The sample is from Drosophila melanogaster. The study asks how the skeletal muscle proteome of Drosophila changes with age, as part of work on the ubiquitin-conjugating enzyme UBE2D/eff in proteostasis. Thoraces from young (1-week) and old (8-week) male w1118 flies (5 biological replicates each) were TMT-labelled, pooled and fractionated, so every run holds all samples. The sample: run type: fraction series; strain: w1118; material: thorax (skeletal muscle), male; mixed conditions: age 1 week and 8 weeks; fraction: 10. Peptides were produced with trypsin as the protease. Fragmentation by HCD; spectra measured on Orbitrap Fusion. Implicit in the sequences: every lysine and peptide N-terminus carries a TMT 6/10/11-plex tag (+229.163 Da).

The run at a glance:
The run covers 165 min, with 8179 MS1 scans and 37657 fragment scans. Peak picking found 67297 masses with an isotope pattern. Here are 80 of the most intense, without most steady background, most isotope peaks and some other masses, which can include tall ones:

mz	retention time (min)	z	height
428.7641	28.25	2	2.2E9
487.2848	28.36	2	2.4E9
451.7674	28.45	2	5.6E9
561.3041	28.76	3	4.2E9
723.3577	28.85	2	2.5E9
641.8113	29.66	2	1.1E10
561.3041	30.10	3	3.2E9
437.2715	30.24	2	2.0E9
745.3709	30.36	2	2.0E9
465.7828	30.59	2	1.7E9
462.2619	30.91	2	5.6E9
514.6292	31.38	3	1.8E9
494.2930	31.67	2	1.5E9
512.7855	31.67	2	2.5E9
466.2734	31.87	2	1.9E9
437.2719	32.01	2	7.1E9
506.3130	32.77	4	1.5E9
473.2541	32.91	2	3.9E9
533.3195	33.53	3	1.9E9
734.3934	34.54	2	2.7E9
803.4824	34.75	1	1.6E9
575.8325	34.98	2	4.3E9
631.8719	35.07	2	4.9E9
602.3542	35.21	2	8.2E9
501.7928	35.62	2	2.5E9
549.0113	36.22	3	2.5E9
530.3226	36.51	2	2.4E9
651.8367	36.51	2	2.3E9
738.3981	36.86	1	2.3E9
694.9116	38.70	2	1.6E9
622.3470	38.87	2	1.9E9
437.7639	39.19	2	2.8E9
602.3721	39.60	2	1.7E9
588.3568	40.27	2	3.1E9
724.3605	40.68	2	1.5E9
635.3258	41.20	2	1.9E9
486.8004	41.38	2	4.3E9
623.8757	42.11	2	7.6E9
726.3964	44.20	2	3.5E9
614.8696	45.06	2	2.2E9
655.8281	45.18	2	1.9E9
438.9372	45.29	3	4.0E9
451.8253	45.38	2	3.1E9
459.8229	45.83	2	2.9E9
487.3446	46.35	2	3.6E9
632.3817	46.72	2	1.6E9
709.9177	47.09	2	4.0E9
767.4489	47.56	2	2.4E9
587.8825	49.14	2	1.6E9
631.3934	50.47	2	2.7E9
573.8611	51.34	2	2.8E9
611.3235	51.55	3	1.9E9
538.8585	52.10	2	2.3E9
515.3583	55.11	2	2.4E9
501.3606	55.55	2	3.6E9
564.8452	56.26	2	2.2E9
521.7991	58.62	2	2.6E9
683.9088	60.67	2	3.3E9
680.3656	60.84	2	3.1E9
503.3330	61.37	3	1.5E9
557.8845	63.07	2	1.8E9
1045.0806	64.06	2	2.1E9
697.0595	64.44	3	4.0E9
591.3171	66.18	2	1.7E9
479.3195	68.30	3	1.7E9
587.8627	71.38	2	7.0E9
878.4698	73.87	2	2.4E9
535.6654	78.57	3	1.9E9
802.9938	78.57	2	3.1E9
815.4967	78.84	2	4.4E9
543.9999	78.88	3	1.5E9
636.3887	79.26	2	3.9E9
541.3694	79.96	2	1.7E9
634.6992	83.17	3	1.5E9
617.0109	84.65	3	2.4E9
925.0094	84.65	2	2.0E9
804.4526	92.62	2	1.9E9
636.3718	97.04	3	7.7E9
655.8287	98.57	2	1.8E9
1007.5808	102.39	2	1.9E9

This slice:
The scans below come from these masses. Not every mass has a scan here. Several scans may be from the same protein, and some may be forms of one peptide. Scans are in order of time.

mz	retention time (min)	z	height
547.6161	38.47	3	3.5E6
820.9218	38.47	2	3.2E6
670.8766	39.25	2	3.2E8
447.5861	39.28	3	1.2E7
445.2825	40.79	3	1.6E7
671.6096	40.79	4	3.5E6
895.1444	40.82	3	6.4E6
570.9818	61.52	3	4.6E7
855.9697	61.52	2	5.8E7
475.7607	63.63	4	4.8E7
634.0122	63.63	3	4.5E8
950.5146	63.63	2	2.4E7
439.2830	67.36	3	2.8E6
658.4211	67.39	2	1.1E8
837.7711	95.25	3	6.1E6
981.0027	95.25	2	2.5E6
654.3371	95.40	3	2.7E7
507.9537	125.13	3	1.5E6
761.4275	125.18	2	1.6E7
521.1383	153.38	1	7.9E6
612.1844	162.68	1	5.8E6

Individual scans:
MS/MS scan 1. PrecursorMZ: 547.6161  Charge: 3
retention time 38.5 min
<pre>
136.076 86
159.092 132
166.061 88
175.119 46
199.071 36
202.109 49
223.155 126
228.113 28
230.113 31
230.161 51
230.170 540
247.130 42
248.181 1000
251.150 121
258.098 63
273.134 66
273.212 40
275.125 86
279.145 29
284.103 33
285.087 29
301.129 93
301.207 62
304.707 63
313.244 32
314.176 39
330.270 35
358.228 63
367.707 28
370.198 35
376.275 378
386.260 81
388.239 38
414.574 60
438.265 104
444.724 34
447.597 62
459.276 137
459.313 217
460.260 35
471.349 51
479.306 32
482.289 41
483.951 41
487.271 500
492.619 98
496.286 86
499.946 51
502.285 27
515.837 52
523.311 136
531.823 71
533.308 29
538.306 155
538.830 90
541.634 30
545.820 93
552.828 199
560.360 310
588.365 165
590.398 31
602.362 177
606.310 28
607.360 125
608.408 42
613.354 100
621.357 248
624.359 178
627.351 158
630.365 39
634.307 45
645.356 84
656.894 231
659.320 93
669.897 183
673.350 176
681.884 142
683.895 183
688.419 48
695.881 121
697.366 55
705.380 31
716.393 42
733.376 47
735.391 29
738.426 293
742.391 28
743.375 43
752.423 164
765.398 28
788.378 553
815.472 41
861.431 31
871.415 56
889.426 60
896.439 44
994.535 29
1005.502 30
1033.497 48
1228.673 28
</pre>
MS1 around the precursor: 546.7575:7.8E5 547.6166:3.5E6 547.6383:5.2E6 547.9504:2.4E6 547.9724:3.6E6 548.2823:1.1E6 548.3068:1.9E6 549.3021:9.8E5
Marked peaks: 159.092 imm W, 230.170 whole tag, 273.212 a1, 301.207 b1, 358.228 b2, 367.707 y4-H2O++, 376.275 y1, 459.276 a3, 459.313 y2-CH4SO, 487.271 b3, 523.311 y2, 560.360 y3-CH4SO, 624.359 y3, 645.356 a4, 673.350 b4, 688.419 y4-CH4SO, 735.391 y4-NH3, 752.423 y4, 788.378 b5, 861.431 a6, 871.415 b6-H2O, 889.426 b6
Best hit: AGEWDTQTM[Oxidation]K (secure)
Protein: Phenoloxidase-activating factor 2 (Sph242, Q95RS6)

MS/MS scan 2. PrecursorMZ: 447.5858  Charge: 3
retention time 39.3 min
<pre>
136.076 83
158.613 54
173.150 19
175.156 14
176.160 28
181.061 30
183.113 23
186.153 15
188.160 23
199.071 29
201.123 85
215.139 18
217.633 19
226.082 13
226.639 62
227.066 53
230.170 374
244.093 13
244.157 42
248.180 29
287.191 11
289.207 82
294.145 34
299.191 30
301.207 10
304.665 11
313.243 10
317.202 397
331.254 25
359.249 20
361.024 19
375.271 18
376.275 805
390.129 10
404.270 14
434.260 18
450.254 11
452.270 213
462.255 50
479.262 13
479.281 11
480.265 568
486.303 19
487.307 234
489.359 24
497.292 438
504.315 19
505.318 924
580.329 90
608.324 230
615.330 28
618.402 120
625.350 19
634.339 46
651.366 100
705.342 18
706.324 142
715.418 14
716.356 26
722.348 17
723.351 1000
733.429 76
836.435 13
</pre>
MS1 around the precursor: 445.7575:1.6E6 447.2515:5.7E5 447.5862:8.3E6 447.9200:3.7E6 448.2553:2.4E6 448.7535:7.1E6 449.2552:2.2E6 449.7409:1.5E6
Marked peaks: 136.076 imm Y, 230.170 whole tag, 244.093 int QD, 244.157 y2-H2O++, 289.207 a1, 317.202 b1, 359.249 y1-NH3, 376.275 y1, 452.270 a2, 462.255 b2-H2O, 480.265 b2, 487.307 y2-H2O, 505.318 y2, 580.329 a3, 608.324 b3, 618.402 y3, 705.342 b4-H2O, 706.324 b4-NH3, 715.418 y4-H2O, 723.351 b4, 733.429 y4, 836.435 b5
Best hit: SYQDLEK (secure)
Protein: FI04632p (nrv3, Q7JS69)

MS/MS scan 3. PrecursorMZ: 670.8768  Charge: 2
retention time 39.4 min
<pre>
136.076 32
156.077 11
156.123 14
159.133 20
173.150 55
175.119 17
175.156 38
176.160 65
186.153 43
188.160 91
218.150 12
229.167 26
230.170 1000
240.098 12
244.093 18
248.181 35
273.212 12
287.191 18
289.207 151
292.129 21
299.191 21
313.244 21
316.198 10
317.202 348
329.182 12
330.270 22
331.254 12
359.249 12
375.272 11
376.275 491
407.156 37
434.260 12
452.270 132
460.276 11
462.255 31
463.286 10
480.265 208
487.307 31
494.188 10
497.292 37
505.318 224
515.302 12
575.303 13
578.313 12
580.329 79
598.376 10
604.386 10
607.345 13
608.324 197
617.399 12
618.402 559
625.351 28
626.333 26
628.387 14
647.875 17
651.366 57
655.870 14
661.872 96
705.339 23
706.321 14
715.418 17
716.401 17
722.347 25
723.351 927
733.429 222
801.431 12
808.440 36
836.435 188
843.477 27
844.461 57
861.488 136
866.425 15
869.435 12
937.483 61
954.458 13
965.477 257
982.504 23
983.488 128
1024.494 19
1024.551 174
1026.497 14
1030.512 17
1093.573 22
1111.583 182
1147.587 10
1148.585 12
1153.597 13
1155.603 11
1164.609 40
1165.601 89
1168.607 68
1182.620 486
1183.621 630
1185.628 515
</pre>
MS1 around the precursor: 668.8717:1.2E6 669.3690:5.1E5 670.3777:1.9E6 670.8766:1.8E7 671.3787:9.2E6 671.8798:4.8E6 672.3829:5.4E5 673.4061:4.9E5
Same neutral mass as scan 2, at another charge and at about the same time. The peaks in common include scan 2's b2, b3, b4, b5, y1, y2, y3 and y4.
Marked peaks: 136.076 imm Y, 230.170 whole tag, 244.093 int QD, 289.207 a1, 292.129 int YQ, 317.202 b1, 359.249 y1-NH3, 376.275 y1, 407.156 int YQD, 452.270 a2, 462.255 b2-H2O, 480.265 b2, 487.307 y2-H2O, 505.318 y2, 580.329 a3, 608.324 b3, 618.402 y3, 661.872 precursor-H2O++, 705.339 b4-H2O, 706.321 b4-NH3, 715.418 y4-H2O, 716.401 y4-NH3, 723.351 b4, 733.429 y4, 808.440 a5, 836.435 b5, 843.477 y5-H2O, 844.461 y5-NH3, 861.488 y5, 937.483 a6, 965.477 b6, 1024.551 y6
Best hit: SYQDLEK (secure)
Protein: FI04632p (nrv3, Q7JS69)

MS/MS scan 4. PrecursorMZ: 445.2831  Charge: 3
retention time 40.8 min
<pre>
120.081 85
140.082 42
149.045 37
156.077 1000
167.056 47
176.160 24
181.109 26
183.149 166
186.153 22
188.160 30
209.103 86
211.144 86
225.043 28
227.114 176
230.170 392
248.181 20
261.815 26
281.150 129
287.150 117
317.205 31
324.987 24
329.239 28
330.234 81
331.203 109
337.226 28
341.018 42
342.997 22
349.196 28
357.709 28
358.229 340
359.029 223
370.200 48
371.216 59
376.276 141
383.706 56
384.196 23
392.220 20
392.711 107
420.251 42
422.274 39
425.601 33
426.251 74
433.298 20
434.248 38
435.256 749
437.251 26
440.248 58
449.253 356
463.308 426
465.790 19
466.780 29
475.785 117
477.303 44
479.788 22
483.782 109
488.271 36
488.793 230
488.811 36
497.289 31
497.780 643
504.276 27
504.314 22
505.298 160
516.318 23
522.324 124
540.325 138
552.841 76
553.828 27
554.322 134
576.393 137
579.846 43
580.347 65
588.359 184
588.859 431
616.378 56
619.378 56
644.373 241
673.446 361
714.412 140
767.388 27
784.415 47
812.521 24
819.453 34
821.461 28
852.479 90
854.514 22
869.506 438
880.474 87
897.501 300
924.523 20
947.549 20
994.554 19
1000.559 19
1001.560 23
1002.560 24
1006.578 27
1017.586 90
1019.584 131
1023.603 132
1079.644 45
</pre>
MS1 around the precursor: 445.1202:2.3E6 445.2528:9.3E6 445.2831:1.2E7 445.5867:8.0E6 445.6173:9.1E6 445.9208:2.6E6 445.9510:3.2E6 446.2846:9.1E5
Marked peaks: 120.081 imm F, 230.170 whole tag, 330.234 a1, 331.203 b3++, 337.226 y4++, 358.229 b1, 371.216 b4-NH3++, 376.276 y1, 463.308 y2, 477.303 a2, 479.788 b6++, 488.271 b2-NH3, 488.811 y6++, 505.298 b2, 576.393 y3, 644.373 b3-NH3, 673.446 y4, 812.521 y5-NH3, 854.514 b5-NH3
Best hit: QFRPLSK (secure)
Protein: AT21416p (Past1, Q8T8W3)

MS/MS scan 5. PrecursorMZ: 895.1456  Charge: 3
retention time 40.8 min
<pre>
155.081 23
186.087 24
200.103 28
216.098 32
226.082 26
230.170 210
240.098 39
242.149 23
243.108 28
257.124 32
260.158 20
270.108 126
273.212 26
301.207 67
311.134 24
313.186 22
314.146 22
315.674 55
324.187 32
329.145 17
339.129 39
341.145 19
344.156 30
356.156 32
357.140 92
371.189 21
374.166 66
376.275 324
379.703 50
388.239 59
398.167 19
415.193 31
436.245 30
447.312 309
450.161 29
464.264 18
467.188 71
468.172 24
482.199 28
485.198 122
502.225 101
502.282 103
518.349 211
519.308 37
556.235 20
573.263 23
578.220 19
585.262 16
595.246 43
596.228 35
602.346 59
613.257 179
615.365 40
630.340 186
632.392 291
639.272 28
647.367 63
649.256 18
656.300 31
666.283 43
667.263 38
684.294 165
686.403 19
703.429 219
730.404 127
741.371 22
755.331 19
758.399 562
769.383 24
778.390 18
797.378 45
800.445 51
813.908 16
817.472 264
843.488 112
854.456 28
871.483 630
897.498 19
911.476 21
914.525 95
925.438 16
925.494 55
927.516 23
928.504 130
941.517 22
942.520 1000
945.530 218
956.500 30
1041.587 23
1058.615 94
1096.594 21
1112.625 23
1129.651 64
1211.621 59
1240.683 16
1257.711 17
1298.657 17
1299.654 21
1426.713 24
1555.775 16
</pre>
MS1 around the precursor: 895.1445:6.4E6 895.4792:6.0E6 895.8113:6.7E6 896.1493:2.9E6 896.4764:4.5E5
Marked peaks: 155.081 int PG, 186.087 int NA, 200.103 int QA, 216.098 int SQ, 230.170 whole tag, 242.149 int QL, 243.108 int NQ, 257.124 int QQ, 270.108 int PGD, 273.212 a1, 301.207 b1, 313.186 int QLA, 314.146 int QNA, 341.145 int APGD, 344.156 int SQQ, 357.140 int PGDS, 376.275 y1, 388.239 b2, 415.193 int SQQA, 447.312 y2, 485.198 int PGDSQ, 502.282 b3, 518.349 y3, 602.346 a4, 613.257 int PGDSQQ, 615.365 y4-NH3, 630.340 b4, 632.392 y4, 686.403 y5-NH3, 703.429 y5, 730.404 a5, 741.371 b5-NH3, 758.399 b5, 800.445 y6-NH3, 817.472 y6, 843.488 a6, 854.456 b6-NH3, 871.483 b6, 914.525 a7, 925.494 b7-NH3, 928.504 y7-NH3, 942.520 b7, 945.530 y7, 1041.587 y8-NH3, 1058.615 y8, 1096.594 b9, 1112.625 y9-NH3, 1129.651 y9, 1211.621 b10, 1240.683 y10-NH3, 1257.711 y10, 1298.657 b11, 1299.654 b11 isotope, 1426.713 b12
Best hit: ASNQQLAPGDSQQAIQNANAAK (secure)
Protein: Forkhead box protein O (foxo, Q95V55)

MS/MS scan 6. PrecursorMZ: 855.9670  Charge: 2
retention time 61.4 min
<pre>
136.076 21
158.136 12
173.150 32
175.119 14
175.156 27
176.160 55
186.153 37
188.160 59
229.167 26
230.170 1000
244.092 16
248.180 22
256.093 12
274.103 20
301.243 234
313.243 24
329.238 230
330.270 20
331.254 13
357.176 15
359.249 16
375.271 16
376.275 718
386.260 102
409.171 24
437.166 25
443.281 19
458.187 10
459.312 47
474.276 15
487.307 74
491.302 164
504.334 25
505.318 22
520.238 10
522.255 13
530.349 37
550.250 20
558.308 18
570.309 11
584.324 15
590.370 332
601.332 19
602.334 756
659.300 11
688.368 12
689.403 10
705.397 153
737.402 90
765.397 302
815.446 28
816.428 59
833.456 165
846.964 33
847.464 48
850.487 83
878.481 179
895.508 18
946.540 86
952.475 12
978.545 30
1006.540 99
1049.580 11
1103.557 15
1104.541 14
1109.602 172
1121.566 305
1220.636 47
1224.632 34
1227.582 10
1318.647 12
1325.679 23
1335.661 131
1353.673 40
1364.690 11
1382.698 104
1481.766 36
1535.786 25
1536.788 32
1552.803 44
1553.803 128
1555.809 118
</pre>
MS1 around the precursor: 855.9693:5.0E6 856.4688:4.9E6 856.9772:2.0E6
Marked peaks: 136.076 imm Y, 230.170 whole tag, 244.092 int QD, 256.093 int GTD-H2O, 274.103 int GTD, 301.243 a1, 329.238 b1, 357.176 int IQD, 359.249 y1-NH3, 376.275 y1, 386.260 b2, 437.166 int GTDY, 458.187 int QDVD, 459.312 a3, 474.276 y2-NH3, 487.307 b3, 491.302 y2, 520.238 int DYIQ, 584.324 b4-H2O, 590.370 y3, 602.334 b4, 688.368 y4-NH3, 705.397 y4, 737.402 a5, 765.397 b5, 815.446 y5-H2O, 816.428 y5-NH3, 833.456 y5, 846.964 precursor-H2O++, 847.464 precursor-NH3++, 850.487 a6, 878.481 b6, 946.540 y6, 978.545 a7, 1006.540 b7, 1103.557 b8-H2O, 1104.541 b8-NH3, 1109.602 y7, 1121.566 b8, 1220.636 b9, 1224.632 y8, 1318.647 b10-NH3, 1325.679 y9, 1335.661 b10, 1364.690 y10-H2O, 1382.698 y10
Best hit: VGTDYIQDVDK (secure)
Protein: GEO09659p1 (Dmel\CG13220, Q6NP72)

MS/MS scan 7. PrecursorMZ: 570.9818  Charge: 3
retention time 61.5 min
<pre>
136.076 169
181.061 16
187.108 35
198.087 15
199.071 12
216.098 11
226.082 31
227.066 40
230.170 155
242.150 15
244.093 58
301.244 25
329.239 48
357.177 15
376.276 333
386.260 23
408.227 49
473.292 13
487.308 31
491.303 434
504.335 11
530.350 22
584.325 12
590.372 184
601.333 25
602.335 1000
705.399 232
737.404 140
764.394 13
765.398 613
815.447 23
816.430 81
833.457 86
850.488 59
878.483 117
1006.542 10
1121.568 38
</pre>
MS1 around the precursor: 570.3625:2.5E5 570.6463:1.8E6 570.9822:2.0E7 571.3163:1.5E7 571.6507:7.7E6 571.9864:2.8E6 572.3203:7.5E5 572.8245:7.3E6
Same neutral mass as scan 6, in a different charge state and at about the same time. Shared peaks include scan 6's b6, b7, b8, y1, y2, y3, y4 and y5.
Marked peaks: 136.076 imm Y, 216.098 int QD-CO, 230.170 whole tag, 242.150 int IQ, 244.093 int QD, 301.244 a1, 329.239 b1, 357.177 int IQD, 376.276 y1, 386.260 b2, 408.227 y5-H2O++, 473.292 y2-H2O, 487.308 b3, 491.303 y2, 584.325 b4-H2O, 590.372 y3, 602.335 b4, 705.399 y4, 737.404 a5, 765.398 b5, 815.447 y5-H2O, 816.430 y5-NH3, 833.457 y5, 850.488 a6, 878.483 b6, 1006.542 b7, 1121.568 b8
Best hit: VGTDYIQDVDK (secure)
Protein: GEO09659p1 (Dmel\CG13220, Q6NP72)

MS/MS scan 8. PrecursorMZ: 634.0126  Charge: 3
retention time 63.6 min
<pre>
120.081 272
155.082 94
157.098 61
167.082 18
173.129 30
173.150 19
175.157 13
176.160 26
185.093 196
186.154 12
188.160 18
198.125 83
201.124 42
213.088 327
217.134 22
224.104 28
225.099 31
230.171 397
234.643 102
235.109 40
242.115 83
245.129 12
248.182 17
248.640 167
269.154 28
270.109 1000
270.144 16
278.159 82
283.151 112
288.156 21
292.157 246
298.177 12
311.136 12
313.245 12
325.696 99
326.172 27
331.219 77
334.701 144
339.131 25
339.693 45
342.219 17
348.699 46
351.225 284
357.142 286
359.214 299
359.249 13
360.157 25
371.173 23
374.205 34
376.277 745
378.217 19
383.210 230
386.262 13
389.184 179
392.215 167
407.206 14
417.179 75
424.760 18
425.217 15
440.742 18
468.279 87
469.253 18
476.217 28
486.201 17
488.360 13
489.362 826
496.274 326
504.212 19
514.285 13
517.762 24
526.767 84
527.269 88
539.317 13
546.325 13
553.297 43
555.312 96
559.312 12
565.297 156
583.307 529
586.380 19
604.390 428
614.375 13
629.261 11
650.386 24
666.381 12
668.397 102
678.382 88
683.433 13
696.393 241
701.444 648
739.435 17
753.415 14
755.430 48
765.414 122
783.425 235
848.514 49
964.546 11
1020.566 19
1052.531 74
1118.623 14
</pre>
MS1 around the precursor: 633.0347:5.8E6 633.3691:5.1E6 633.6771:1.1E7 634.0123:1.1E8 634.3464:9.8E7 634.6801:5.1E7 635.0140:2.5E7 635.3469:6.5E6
Marked peaks: 120.081 imm F, 155.082 int PG, 157.098 int SP-CO, 167.082 int SP-H2O, 173.129 int SI-CO, 185.093 int SP, 201.124 int SI, 213.088 int PD, 217.134 int FP-CO, 224.104 int SPG-H2O, 225.099 int HS, 230.171 whole tag, 242.115 int SPG, 245.129 int FP, 248.640 b2++, 270.109 int PGD, 283.151 b3-H2O++, 288.156 int SIS, 292.157 b3++, 298.177 int ISP, 326.172 int PDI, 331.219 a1, 339.693 b4-H2O++, 342.219 y4-H2O++, 348.699 b4++, 351.225 y4++, 357.142 int SPGD, 359.214 b1, 359.249 y1-NH3, 360.157 int DFP, 376.277 y1, 383.210 b5-H2O++, 392.215 b5++, 417.179 int PGDF, 424.760 y5++, 425.217 int HSIS, 440.742 b6++, 468.279 a2, 469.253 b7++, 489.362 y2, 496.274 b2, 517.762 b8-H2O++, 526.767 b8++, 527.269 b8++ isotope, 555.312 a3, 559.312 y8++, 565.297 b3-H2O, 583.307 b3, 586.380 y3-H2O, 604.390 y3, 629.261 int PGDFPD, 668.397 a4, 678.382 b4-H2O, 683.433 y4-H2O, 696.393 b4, 701.444 y4, 755.430 a5, 765.414 b5-H2O, 783.425 b5, 848.514 y5, 1020.566 y7, 1052.531 b8
Best hit: EHSISPGDFPDIK (secure)
Protein: AT21416p (Past1, Q8T8W3)

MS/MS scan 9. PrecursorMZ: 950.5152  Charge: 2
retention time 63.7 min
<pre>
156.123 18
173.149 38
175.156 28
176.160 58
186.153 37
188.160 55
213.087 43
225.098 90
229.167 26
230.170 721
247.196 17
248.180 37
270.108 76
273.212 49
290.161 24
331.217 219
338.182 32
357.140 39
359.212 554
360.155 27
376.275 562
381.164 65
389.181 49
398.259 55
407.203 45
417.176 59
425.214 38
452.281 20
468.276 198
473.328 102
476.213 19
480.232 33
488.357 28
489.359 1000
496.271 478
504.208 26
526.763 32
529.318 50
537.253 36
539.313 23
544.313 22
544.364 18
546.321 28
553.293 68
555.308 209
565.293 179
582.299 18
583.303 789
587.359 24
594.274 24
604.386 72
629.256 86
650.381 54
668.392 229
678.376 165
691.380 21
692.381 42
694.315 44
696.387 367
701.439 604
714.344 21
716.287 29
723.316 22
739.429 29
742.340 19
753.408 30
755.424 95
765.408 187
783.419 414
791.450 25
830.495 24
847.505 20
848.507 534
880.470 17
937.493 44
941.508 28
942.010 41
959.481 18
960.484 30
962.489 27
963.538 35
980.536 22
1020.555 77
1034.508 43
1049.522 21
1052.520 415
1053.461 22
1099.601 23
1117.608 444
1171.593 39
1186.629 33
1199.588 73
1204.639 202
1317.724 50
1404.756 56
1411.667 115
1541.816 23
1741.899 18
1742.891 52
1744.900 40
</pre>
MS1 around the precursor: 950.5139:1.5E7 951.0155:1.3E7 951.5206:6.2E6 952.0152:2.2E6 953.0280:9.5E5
Same neutral mass as scan 8, in a different charge state and at about the same time. Recurring here: that scan's b8, b8++, y1, y2, y3, y4, y5 and y7.
Marked peaks: 213.087 int PD, 225.098 int HS, 230.170 whole tag, 270.108 int PGD, 331.217 a1, 338.182 int HSI, 357.140 int SPGD, 359.212 b1, 360.155 int DFP, 376.275 y1, 417.176 int PGDF, 425.214 int HSIS, 468.276 a2, 489.359 y2, 496.271 b2, 526.763 b8++, 555.308 a3, 565.293 b3-H2O, 583.303 b3, 587.359 y3-NH3, 604.386 y3, 629.256 int PGDFPD, 668.392 a4, 678.376 b4-H2O, 696.387 b4, 701.439 y4, 755.424 a5, 765.408 b5-H2O, 783.419 b5, 830.495 y5-H2O, 848.507 y5, 880.470 b6, 937.493 b7, 941.508 precursor-H2O++, 942.010 precursor-H2O++ isotope, 963.538 y6, 1020.555 y7, 1034.508 b8-H2O, 1052.520 b8, 1099.601 y8-H2O, 1117.608 y8, 1171.593 a9, 1186.629 y9-H2O, 1199.588 b9, 1204.639 y9, 1317.724 y10, 1404.756 y11, 1411.667 b11, 1541.816 y12
Best hit: EHSISPGDFPDIK (secure)
Protein: AT21416p (Past1, Q8T8W3)

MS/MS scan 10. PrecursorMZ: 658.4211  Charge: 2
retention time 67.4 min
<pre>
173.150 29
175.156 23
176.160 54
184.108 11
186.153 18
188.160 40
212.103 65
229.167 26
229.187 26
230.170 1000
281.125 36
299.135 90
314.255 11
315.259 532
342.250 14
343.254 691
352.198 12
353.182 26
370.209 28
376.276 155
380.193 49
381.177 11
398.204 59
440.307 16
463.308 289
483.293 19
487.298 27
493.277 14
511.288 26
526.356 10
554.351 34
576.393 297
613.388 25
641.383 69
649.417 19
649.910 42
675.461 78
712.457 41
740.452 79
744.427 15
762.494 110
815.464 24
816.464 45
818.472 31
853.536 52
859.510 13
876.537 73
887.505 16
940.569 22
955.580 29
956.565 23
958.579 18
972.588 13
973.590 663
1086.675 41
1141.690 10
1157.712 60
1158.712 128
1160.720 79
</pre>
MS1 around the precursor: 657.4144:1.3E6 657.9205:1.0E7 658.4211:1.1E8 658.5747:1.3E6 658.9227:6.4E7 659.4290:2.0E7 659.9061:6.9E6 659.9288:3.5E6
Marked peaks: 184.108 int PN-CO, 212.103 int PN, 230.170 whole tag, 281.125 int PNS-H2O, 299.135 int PNS, 315.259 a1, 343.254 b1, 376.276 y1, 398.204 int PNSV, 440.307 b2, 463.308 y2, 487.298 y7++, 511.288 int PNSVL, 526.356 a3, 554.351 b3, 576.393 y3, 613.388 a4, 641.383 b4, 649.417 precursor-H2O++, 649.910 precursor-NH3++, 675.461 y4, 712.457 a5, 740.452 b5, 762.494 y5, 853.536 b6, 859.510 y6-NH3, 876.537 y6, 940.569 b7, 955.580 y7-H2O, 956.565 y7-NH3, 973.590 y7
Best hit: LPNSVLSK (secure)
Protein: AT21416p (Past1, Q8T8W3)

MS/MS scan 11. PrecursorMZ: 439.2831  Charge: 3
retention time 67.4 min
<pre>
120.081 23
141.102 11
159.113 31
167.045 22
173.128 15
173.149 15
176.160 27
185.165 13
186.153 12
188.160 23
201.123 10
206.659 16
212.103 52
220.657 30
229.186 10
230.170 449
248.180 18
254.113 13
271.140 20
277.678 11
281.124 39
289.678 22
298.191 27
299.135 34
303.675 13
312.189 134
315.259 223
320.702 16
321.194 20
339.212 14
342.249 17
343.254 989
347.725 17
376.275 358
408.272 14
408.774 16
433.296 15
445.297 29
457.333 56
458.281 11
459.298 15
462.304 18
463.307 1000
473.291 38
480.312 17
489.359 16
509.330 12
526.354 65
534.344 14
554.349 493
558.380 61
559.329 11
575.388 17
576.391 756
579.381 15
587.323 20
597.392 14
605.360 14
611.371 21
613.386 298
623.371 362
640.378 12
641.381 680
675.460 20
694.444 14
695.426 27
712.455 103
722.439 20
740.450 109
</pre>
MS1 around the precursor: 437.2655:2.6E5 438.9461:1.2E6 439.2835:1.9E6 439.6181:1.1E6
The same neutral mass as scan 10, in a different charge state and at about the same time. Recurring here: that scan's b1, b3, b4, b5, y1, y2, y3 and y4.
Marked peaks: 173.128 int LS-CO, 201.123 int LS, 212.103 int PN, 230.170 whole tag, 281.124 int PNS-H2O, 299.135 int PNS, 315.259 a1, 343.254 b1, 376.275 y1, 445.297 y2-H2O, 463.307 y2, 526.354 a3, 554.349 b3, 558.380 y3-H2O, 576.391 y3, 613.386 a4, 623.371 b4-H2O, 641.381 b4, 675.460 y4, 712.455 a5, 722.439 b5-H2O, 740.450 b5
Best hit: LPNSVLSK (secure)
Protein: AT21416p (Past1, Q8T8W3)

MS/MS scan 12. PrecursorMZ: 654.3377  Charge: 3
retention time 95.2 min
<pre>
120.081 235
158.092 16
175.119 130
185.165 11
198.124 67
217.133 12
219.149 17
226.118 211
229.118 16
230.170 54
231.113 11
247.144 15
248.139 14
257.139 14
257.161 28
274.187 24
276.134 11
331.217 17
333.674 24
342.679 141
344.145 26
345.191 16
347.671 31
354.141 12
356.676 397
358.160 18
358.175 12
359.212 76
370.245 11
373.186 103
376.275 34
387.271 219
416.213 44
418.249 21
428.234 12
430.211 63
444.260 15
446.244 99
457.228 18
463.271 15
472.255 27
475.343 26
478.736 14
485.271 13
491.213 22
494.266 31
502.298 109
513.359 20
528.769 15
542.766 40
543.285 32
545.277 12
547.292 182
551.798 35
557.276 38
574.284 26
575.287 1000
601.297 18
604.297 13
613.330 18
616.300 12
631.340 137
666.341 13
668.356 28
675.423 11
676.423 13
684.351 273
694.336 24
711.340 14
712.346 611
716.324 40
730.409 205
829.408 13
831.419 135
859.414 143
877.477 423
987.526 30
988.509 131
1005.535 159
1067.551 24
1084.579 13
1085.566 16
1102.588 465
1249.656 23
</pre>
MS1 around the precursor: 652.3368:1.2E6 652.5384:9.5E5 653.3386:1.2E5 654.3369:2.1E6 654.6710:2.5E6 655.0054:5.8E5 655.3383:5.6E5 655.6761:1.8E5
Marked peaks: 120.081 imm F, 158.092 y1-NH3, 175.119 y1, 198.124 int PQ-CO, 219.149 int FV-CO, 226.118 int PQ, 229.118 int VE, 230.170 whole tag, 247.144 int FV, 248.139 int QF-CO, 257.161 y2-NH3, 274.187 y2, 276.134 int QF, 331.217 a1, 344.145 int VED, 347.671 b4-H2O++, 354.141 int SEH, 356.676 b4++, 358.160 int EDL, 359.212 b1, 370.245 y3-NH3, 373.186 int FPQ, 387.271 y3, 418.249 a2, 428.234 b2-H2O, 430.211 b5++, 446.244 b2, 457.228 int VEDL, 472.255 int PQFV, 478.736 b6++, 485.271 y4-NH3, 491.213 int FVED, 494.266 y8-H2O++, 502.298 y4, 542.766 b7++, 543.285 y9-NH3++, 547.292 a3, 551.798 y9++, 557.276 b3-H2O, 575.287 b3, 601.297 int PQFVE, 613.330 y5-H2O, 616.300 b8++, 631.340 y5, 684.351 a4, 694.336 b4-H2O, 712.346 b4, 716.324 int PQFVED, 730.409 y6, 831.419 a5, 859.414 b5, 877.477 y7, 987.526 y8-H2O, 988.509 y8-NH3, 1005.535 y8, 1084.579 y9-H2O, 1085.566 y9-NH3, 1102.588 y9, 1249.656 y10
Best hit: ESEHFPQFVEDLVR (secure)
Protein: Eukaryotic translation initiation factor 3 subunit J (eIF3j, Q7K550)

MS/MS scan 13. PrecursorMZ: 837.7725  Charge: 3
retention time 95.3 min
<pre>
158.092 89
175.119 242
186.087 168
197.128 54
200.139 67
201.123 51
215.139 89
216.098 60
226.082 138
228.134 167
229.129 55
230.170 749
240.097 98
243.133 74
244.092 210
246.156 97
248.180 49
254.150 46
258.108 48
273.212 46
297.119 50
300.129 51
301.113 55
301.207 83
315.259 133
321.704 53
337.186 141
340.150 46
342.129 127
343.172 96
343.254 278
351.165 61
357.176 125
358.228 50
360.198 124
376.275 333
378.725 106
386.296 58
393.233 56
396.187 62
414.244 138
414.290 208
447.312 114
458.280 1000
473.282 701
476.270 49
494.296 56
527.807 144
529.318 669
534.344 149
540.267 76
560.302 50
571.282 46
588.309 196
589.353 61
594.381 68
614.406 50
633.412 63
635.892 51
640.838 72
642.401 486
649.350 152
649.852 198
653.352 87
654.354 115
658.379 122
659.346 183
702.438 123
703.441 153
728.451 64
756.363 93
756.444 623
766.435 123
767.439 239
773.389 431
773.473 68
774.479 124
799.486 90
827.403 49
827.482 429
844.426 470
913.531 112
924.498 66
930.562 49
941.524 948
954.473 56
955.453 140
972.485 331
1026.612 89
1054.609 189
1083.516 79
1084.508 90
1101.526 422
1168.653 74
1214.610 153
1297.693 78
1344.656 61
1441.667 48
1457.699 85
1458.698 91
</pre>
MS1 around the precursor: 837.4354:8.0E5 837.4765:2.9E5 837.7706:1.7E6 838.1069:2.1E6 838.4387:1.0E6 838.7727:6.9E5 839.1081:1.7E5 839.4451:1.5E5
Marked peaks: 158.092 y1-NH3, 175.119 y1, 186.087 int NA, 200.139 int LN-CO, 215.139 int EL-CO, 216.098 int NE-CO, 226.082 int NE-H2O, 228.134 int LN, 229.129 y2-NH3, 230.170 whole tag, 240.097 int EQ-H2O, 243.133 int EL, 244.092 int NE, 246.156 y2, 258.108 int EQ, 300.129 int NAN, 301.113 int NAD, 315.259 a1, 343.172 y3-NH3, 343.254 b1, 357.176 int INE, 360.198 y3, 458.280 b2, 473.282 y4, 529.318 b3, 571.282 y5-NH3, 588.309 y5, 614.406 a4, 642.401 b4, 659.346 y6, 728.451 a5, 756.363 y7-NH3, 756.444 b5, 773.389 y7, 799.486 a6, 827.403 y8-NH3, 827.482 b6, 844.426 y8, 913.531 a7, 924.498 b7-NH3, 941.524 b7, 954.473 y9-H2O, 955.453 y9-NH3, 972.485 y9, 1026.612 a8, 1054.609 b8, 1083.516 y10-H2O, 1084.508 y10-NH3, 1101.526 y10, 1168.653 b9, 1214.610 y11, 1297.693 b10, 1457.699 y13, 1458.698 y13 isotope
Best hit: IDALNANINELEQANADLNAR (secure)
Protein: Lamin Dm0 (Lam, P08928)

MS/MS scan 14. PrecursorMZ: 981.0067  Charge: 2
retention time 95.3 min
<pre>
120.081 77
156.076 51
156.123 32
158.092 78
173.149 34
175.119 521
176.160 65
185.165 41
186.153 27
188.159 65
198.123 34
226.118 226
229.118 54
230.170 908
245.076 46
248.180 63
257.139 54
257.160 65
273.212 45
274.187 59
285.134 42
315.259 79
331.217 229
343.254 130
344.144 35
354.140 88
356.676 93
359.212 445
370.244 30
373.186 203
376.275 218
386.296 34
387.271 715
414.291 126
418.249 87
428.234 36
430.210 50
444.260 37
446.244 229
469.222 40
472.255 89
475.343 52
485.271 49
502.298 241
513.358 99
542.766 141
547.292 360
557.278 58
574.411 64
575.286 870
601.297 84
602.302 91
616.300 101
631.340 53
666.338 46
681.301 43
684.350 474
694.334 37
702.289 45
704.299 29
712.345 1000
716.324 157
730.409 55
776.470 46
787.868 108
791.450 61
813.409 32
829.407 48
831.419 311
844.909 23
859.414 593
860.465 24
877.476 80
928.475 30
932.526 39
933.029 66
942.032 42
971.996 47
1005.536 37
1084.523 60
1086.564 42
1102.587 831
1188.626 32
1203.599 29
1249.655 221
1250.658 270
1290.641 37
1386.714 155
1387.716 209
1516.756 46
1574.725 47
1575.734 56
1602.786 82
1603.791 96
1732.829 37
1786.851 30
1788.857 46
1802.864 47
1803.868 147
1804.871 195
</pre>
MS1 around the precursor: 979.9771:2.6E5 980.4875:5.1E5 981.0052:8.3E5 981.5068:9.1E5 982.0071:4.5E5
Same neutral mass as scan 12, at another charge and at about the same time. Recurring here: that scan's y3, y4, y5, y6, y7, y8, y9 and y10.
Marked peaks: 120.081 imm F, 158.092 y1-NH3, 175.119 y1, 198.123 int PQ-CO, 226.118 int PQ, 229.118 int VE, 230.170 whole tag, 245.076 int ED, 257.139 int HF-CO, 257.160 y2-NH3, 274.187 y2, 285.134 int HF, 331.217 a1, 344.144 int VED, 354.140 int SEH, 359.212 b1, 370.244 y3-NH3, 373.186 int FPQ, 387.271 y3, 418.249 a2, 428.234 b2-H2O, 446.244 b2, 472.255 int PQFV, 485.271 y4-NH3, 502.298 y4, 542.766 b7++, 547.292 a3, 557.278 b3-H2O, 575.286 b3, 601.297 int PQFVE, 616.300 b8++, 631.340 y5, 684.350 a4, 694.334 b4-H2O, 712.345 b4, 716.324 int PQFVED, 730.409 y6, 787.868 b11++, 831.419 a5, 859.414 b5, 877.476 y7, 971.996 precursor-H2O++, 1005.536 y8, 1084.523 b7, 1102.587 y9, 1249.655 y10, 1250.658 y10 isotope, 1386.714 y11, 1387.716 y11 isotope, 1574.725 b11, 1575.734 b11 isotope, 1602.786 y13, 1603.791 y13 isotope
Best hit: ESEHFPQFVEDLVR (secure)
Protein: Eukaryotic translation initiation factor 3 subunit J (eIF3j, Q7K550)

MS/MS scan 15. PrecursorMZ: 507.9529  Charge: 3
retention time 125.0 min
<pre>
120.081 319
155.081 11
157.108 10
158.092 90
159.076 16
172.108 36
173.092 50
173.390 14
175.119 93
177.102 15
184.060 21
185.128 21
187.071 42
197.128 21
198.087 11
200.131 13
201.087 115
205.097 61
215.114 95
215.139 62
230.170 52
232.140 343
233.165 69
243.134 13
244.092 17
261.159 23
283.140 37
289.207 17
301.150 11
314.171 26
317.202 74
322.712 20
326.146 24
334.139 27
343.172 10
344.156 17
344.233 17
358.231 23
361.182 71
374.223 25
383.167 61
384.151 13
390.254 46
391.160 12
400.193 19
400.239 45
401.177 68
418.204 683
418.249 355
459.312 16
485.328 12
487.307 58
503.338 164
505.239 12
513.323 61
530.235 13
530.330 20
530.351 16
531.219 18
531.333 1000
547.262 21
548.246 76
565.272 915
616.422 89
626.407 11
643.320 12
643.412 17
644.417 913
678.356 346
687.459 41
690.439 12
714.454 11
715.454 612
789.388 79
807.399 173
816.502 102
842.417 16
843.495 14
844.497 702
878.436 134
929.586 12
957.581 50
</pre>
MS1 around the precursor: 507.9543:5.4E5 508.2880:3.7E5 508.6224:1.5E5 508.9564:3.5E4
Marked peaks: 120.081 imm F, 157.108 y1-H2O, 158.092 y1-NH3, 159.076 int GE-CO, 173.092 int AE-CO, 175.119 y1, 177.102 int FG-CO, 185.128 int LA, 187.071 int GE, 197.128 int TL-H2O, 201.087 int AE, 205.097 int FG, 215.114 y2-NH3, 215.139 int TL, 230.170 whole tag, 232.140 y2, 233.165 int LF-CO, 243.134 int EL, 244.092 int GEG, 261.159 int LF, 283.140 y5++, 289.207 a1, 314.171 int LAE, 317.202 b1, 334.139 int FGE, 343.172 y3-H2O, 344.156 y3-NH3, 361.182 y3, 390.254 a2, 391.160 int FGEG, 400.193 y4-H2O, 400.239 b2-H2O, 401.177 y4-NH3, 418.204 y4, 418.249 b2, 503.338 a3, 513.323 b3-H2O, 531.333 b3, 547.262 y5-H2O, 548.246 y5-NH3, 565.272 y5, 616.422 a4, 626.407 b4-H2O, 644.417 b4, 678.356 y6, 687.459 a5, 715.454 b5, 789.388 y7-H2O, 807.399 y7, 816.502 a6, 844.497 b6, 878.436 y8, 929.586 a7, 957.581 b7
Best hit: STLLAELFGEGR (secure)
Protein: GH08630p (Ktl, Q9VDH3)

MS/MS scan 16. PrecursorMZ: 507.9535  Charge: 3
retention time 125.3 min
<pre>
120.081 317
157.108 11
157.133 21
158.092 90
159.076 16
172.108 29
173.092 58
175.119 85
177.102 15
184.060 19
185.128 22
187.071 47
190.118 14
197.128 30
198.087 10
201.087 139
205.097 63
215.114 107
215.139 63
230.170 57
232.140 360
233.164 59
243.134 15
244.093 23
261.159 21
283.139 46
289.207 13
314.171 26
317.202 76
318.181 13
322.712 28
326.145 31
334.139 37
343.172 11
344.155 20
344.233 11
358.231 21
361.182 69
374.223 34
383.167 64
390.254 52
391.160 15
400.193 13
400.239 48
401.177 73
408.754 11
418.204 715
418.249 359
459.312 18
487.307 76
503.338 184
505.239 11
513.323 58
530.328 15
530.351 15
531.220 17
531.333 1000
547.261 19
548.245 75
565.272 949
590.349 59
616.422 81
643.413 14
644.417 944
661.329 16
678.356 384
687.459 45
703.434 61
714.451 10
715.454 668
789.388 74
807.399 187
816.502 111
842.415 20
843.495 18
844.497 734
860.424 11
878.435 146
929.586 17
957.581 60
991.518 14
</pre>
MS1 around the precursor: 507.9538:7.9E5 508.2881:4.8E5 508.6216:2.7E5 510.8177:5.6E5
Same precursor as scan 15 and at about the same time. Shared peaks include that scan's y2, y3, y4, y5, y5++, y6, y7 and y8.
Marked peaks: 120.081 imm F, 157.108 y1-H2O, 157.133 int LA-CO, 158.092 y1-NH3, 159.076 int GE-CO, 173.092 int AE-CO, 175.119 y1, 177.102 int FG-CO, 185.128 int LA, 187.071 int GE, 197.128 int TL-H2O, 201.087 int AE, 205.097 int FG, 215.114 y2-NH3, 215.139 int TL, 230.170 whole tag, 232.140 y2, 233.164 int LF-CO, 243.134 int EL, 244.093 int GEG, 261.159 int LF, 283.139 y5++, 289.207 a1, 314.171 int LAE, 317.202 b1, 318.181 int LFG, 334.139 int FGE, 343.172 y3-H2O, 344.155 y3-NH3, 361.182 y3, 390.254 a2, 391.160 int FGEG, 400.193 y4-H2O, 400.239 b2-H2O, 401.177 y4-NH3, 418.204 y4, 418.249 b2, 503.338 a3, 513.323 b3-H2O, 531.333 b3, 547.261 y5-H2O, 548.245 y5-NH3, 565.272 y5, 616.422 a4, 644.417 b4, 661.329 y6-NH3, 678.356 y6, 687.459 a5, 715.454 b5, 789.388 y7-H2O, 807.399 y7, 816.502 a6, 844.497 b6, 860.424 y8-H2O, 878.435 y8, 929.586 a7, 957.581 b7, 991.518 y9
Best hit: STLLAELFGEGR (secure)
Protein: GH08630p (Ktl, Q9VDH3)

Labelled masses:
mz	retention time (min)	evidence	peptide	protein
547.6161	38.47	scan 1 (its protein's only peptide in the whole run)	AGEWDTQTM[Oxidation]K	Sph242 (rests on one peptide)
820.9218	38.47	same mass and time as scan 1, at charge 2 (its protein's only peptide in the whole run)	AGEWDTQTM[Oxidation]K	Sph242 (rests on one peptide)
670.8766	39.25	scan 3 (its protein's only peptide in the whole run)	SYQDLEK	nrv3 (rests on one peptide)
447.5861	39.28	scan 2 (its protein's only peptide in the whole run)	SYQDLEK	nrv3 (rests on one peptide)
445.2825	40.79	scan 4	QFRPLSK	Past1
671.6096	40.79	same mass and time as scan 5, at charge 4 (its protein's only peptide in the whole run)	ASNQQLAPGDSQQAIQNANAAK	foxo (rests on one peptide)
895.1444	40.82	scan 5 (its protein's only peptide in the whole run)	ASNQQLAPGDSQQAIQNANAAK	foxo (rests on one peptide)
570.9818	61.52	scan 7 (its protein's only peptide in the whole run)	VGTDYIQDVDK	GEO09659p1 (Q6NP72) (rests on one peptide)
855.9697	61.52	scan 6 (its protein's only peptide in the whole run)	VGTDYIQDVDK	GEO09659p1 (Q6NP72) (rests on one peptide)
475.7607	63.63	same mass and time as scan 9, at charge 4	EHSISPGDFPDIK	Past1
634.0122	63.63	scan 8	EHSISPGDFPDIK	Past1
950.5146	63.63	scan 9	EHSISPGDFPDIK	Past1
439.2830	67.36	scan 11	LPNSVLSK	Past1
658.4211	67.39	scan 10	LPNSVLSK	Past1
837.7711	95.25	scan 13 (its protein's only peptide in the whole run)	IDALNANINELEQANADLNAR	Lam (rests on one peptide)
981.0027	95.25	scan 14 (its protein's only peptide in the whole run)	ESEHFPQFVEDLVR	eIF3j (rests on one peptide)
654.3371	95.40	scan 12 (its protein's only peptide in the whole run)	ESEHFPQFVEDLVR	eIF3j (rests on one peptide)
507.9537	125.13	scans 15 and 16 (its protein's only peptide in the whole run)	STLLAELFGEGR	Ktl (rests on one peptide)
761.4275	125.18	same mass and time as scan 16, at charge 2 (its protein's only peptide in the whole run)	STLLAELFGEGR	Ktl (rests on one peptide)
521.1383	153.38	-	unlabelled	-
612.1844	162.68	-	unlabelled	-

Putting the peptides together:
- Scans 4, 8, 9, 10 and 11: 3 peptides of AT21416p (Past1, Q8T8W3). These scans cover residues 124-130, 348-360 and 483-490 of its 540 residues.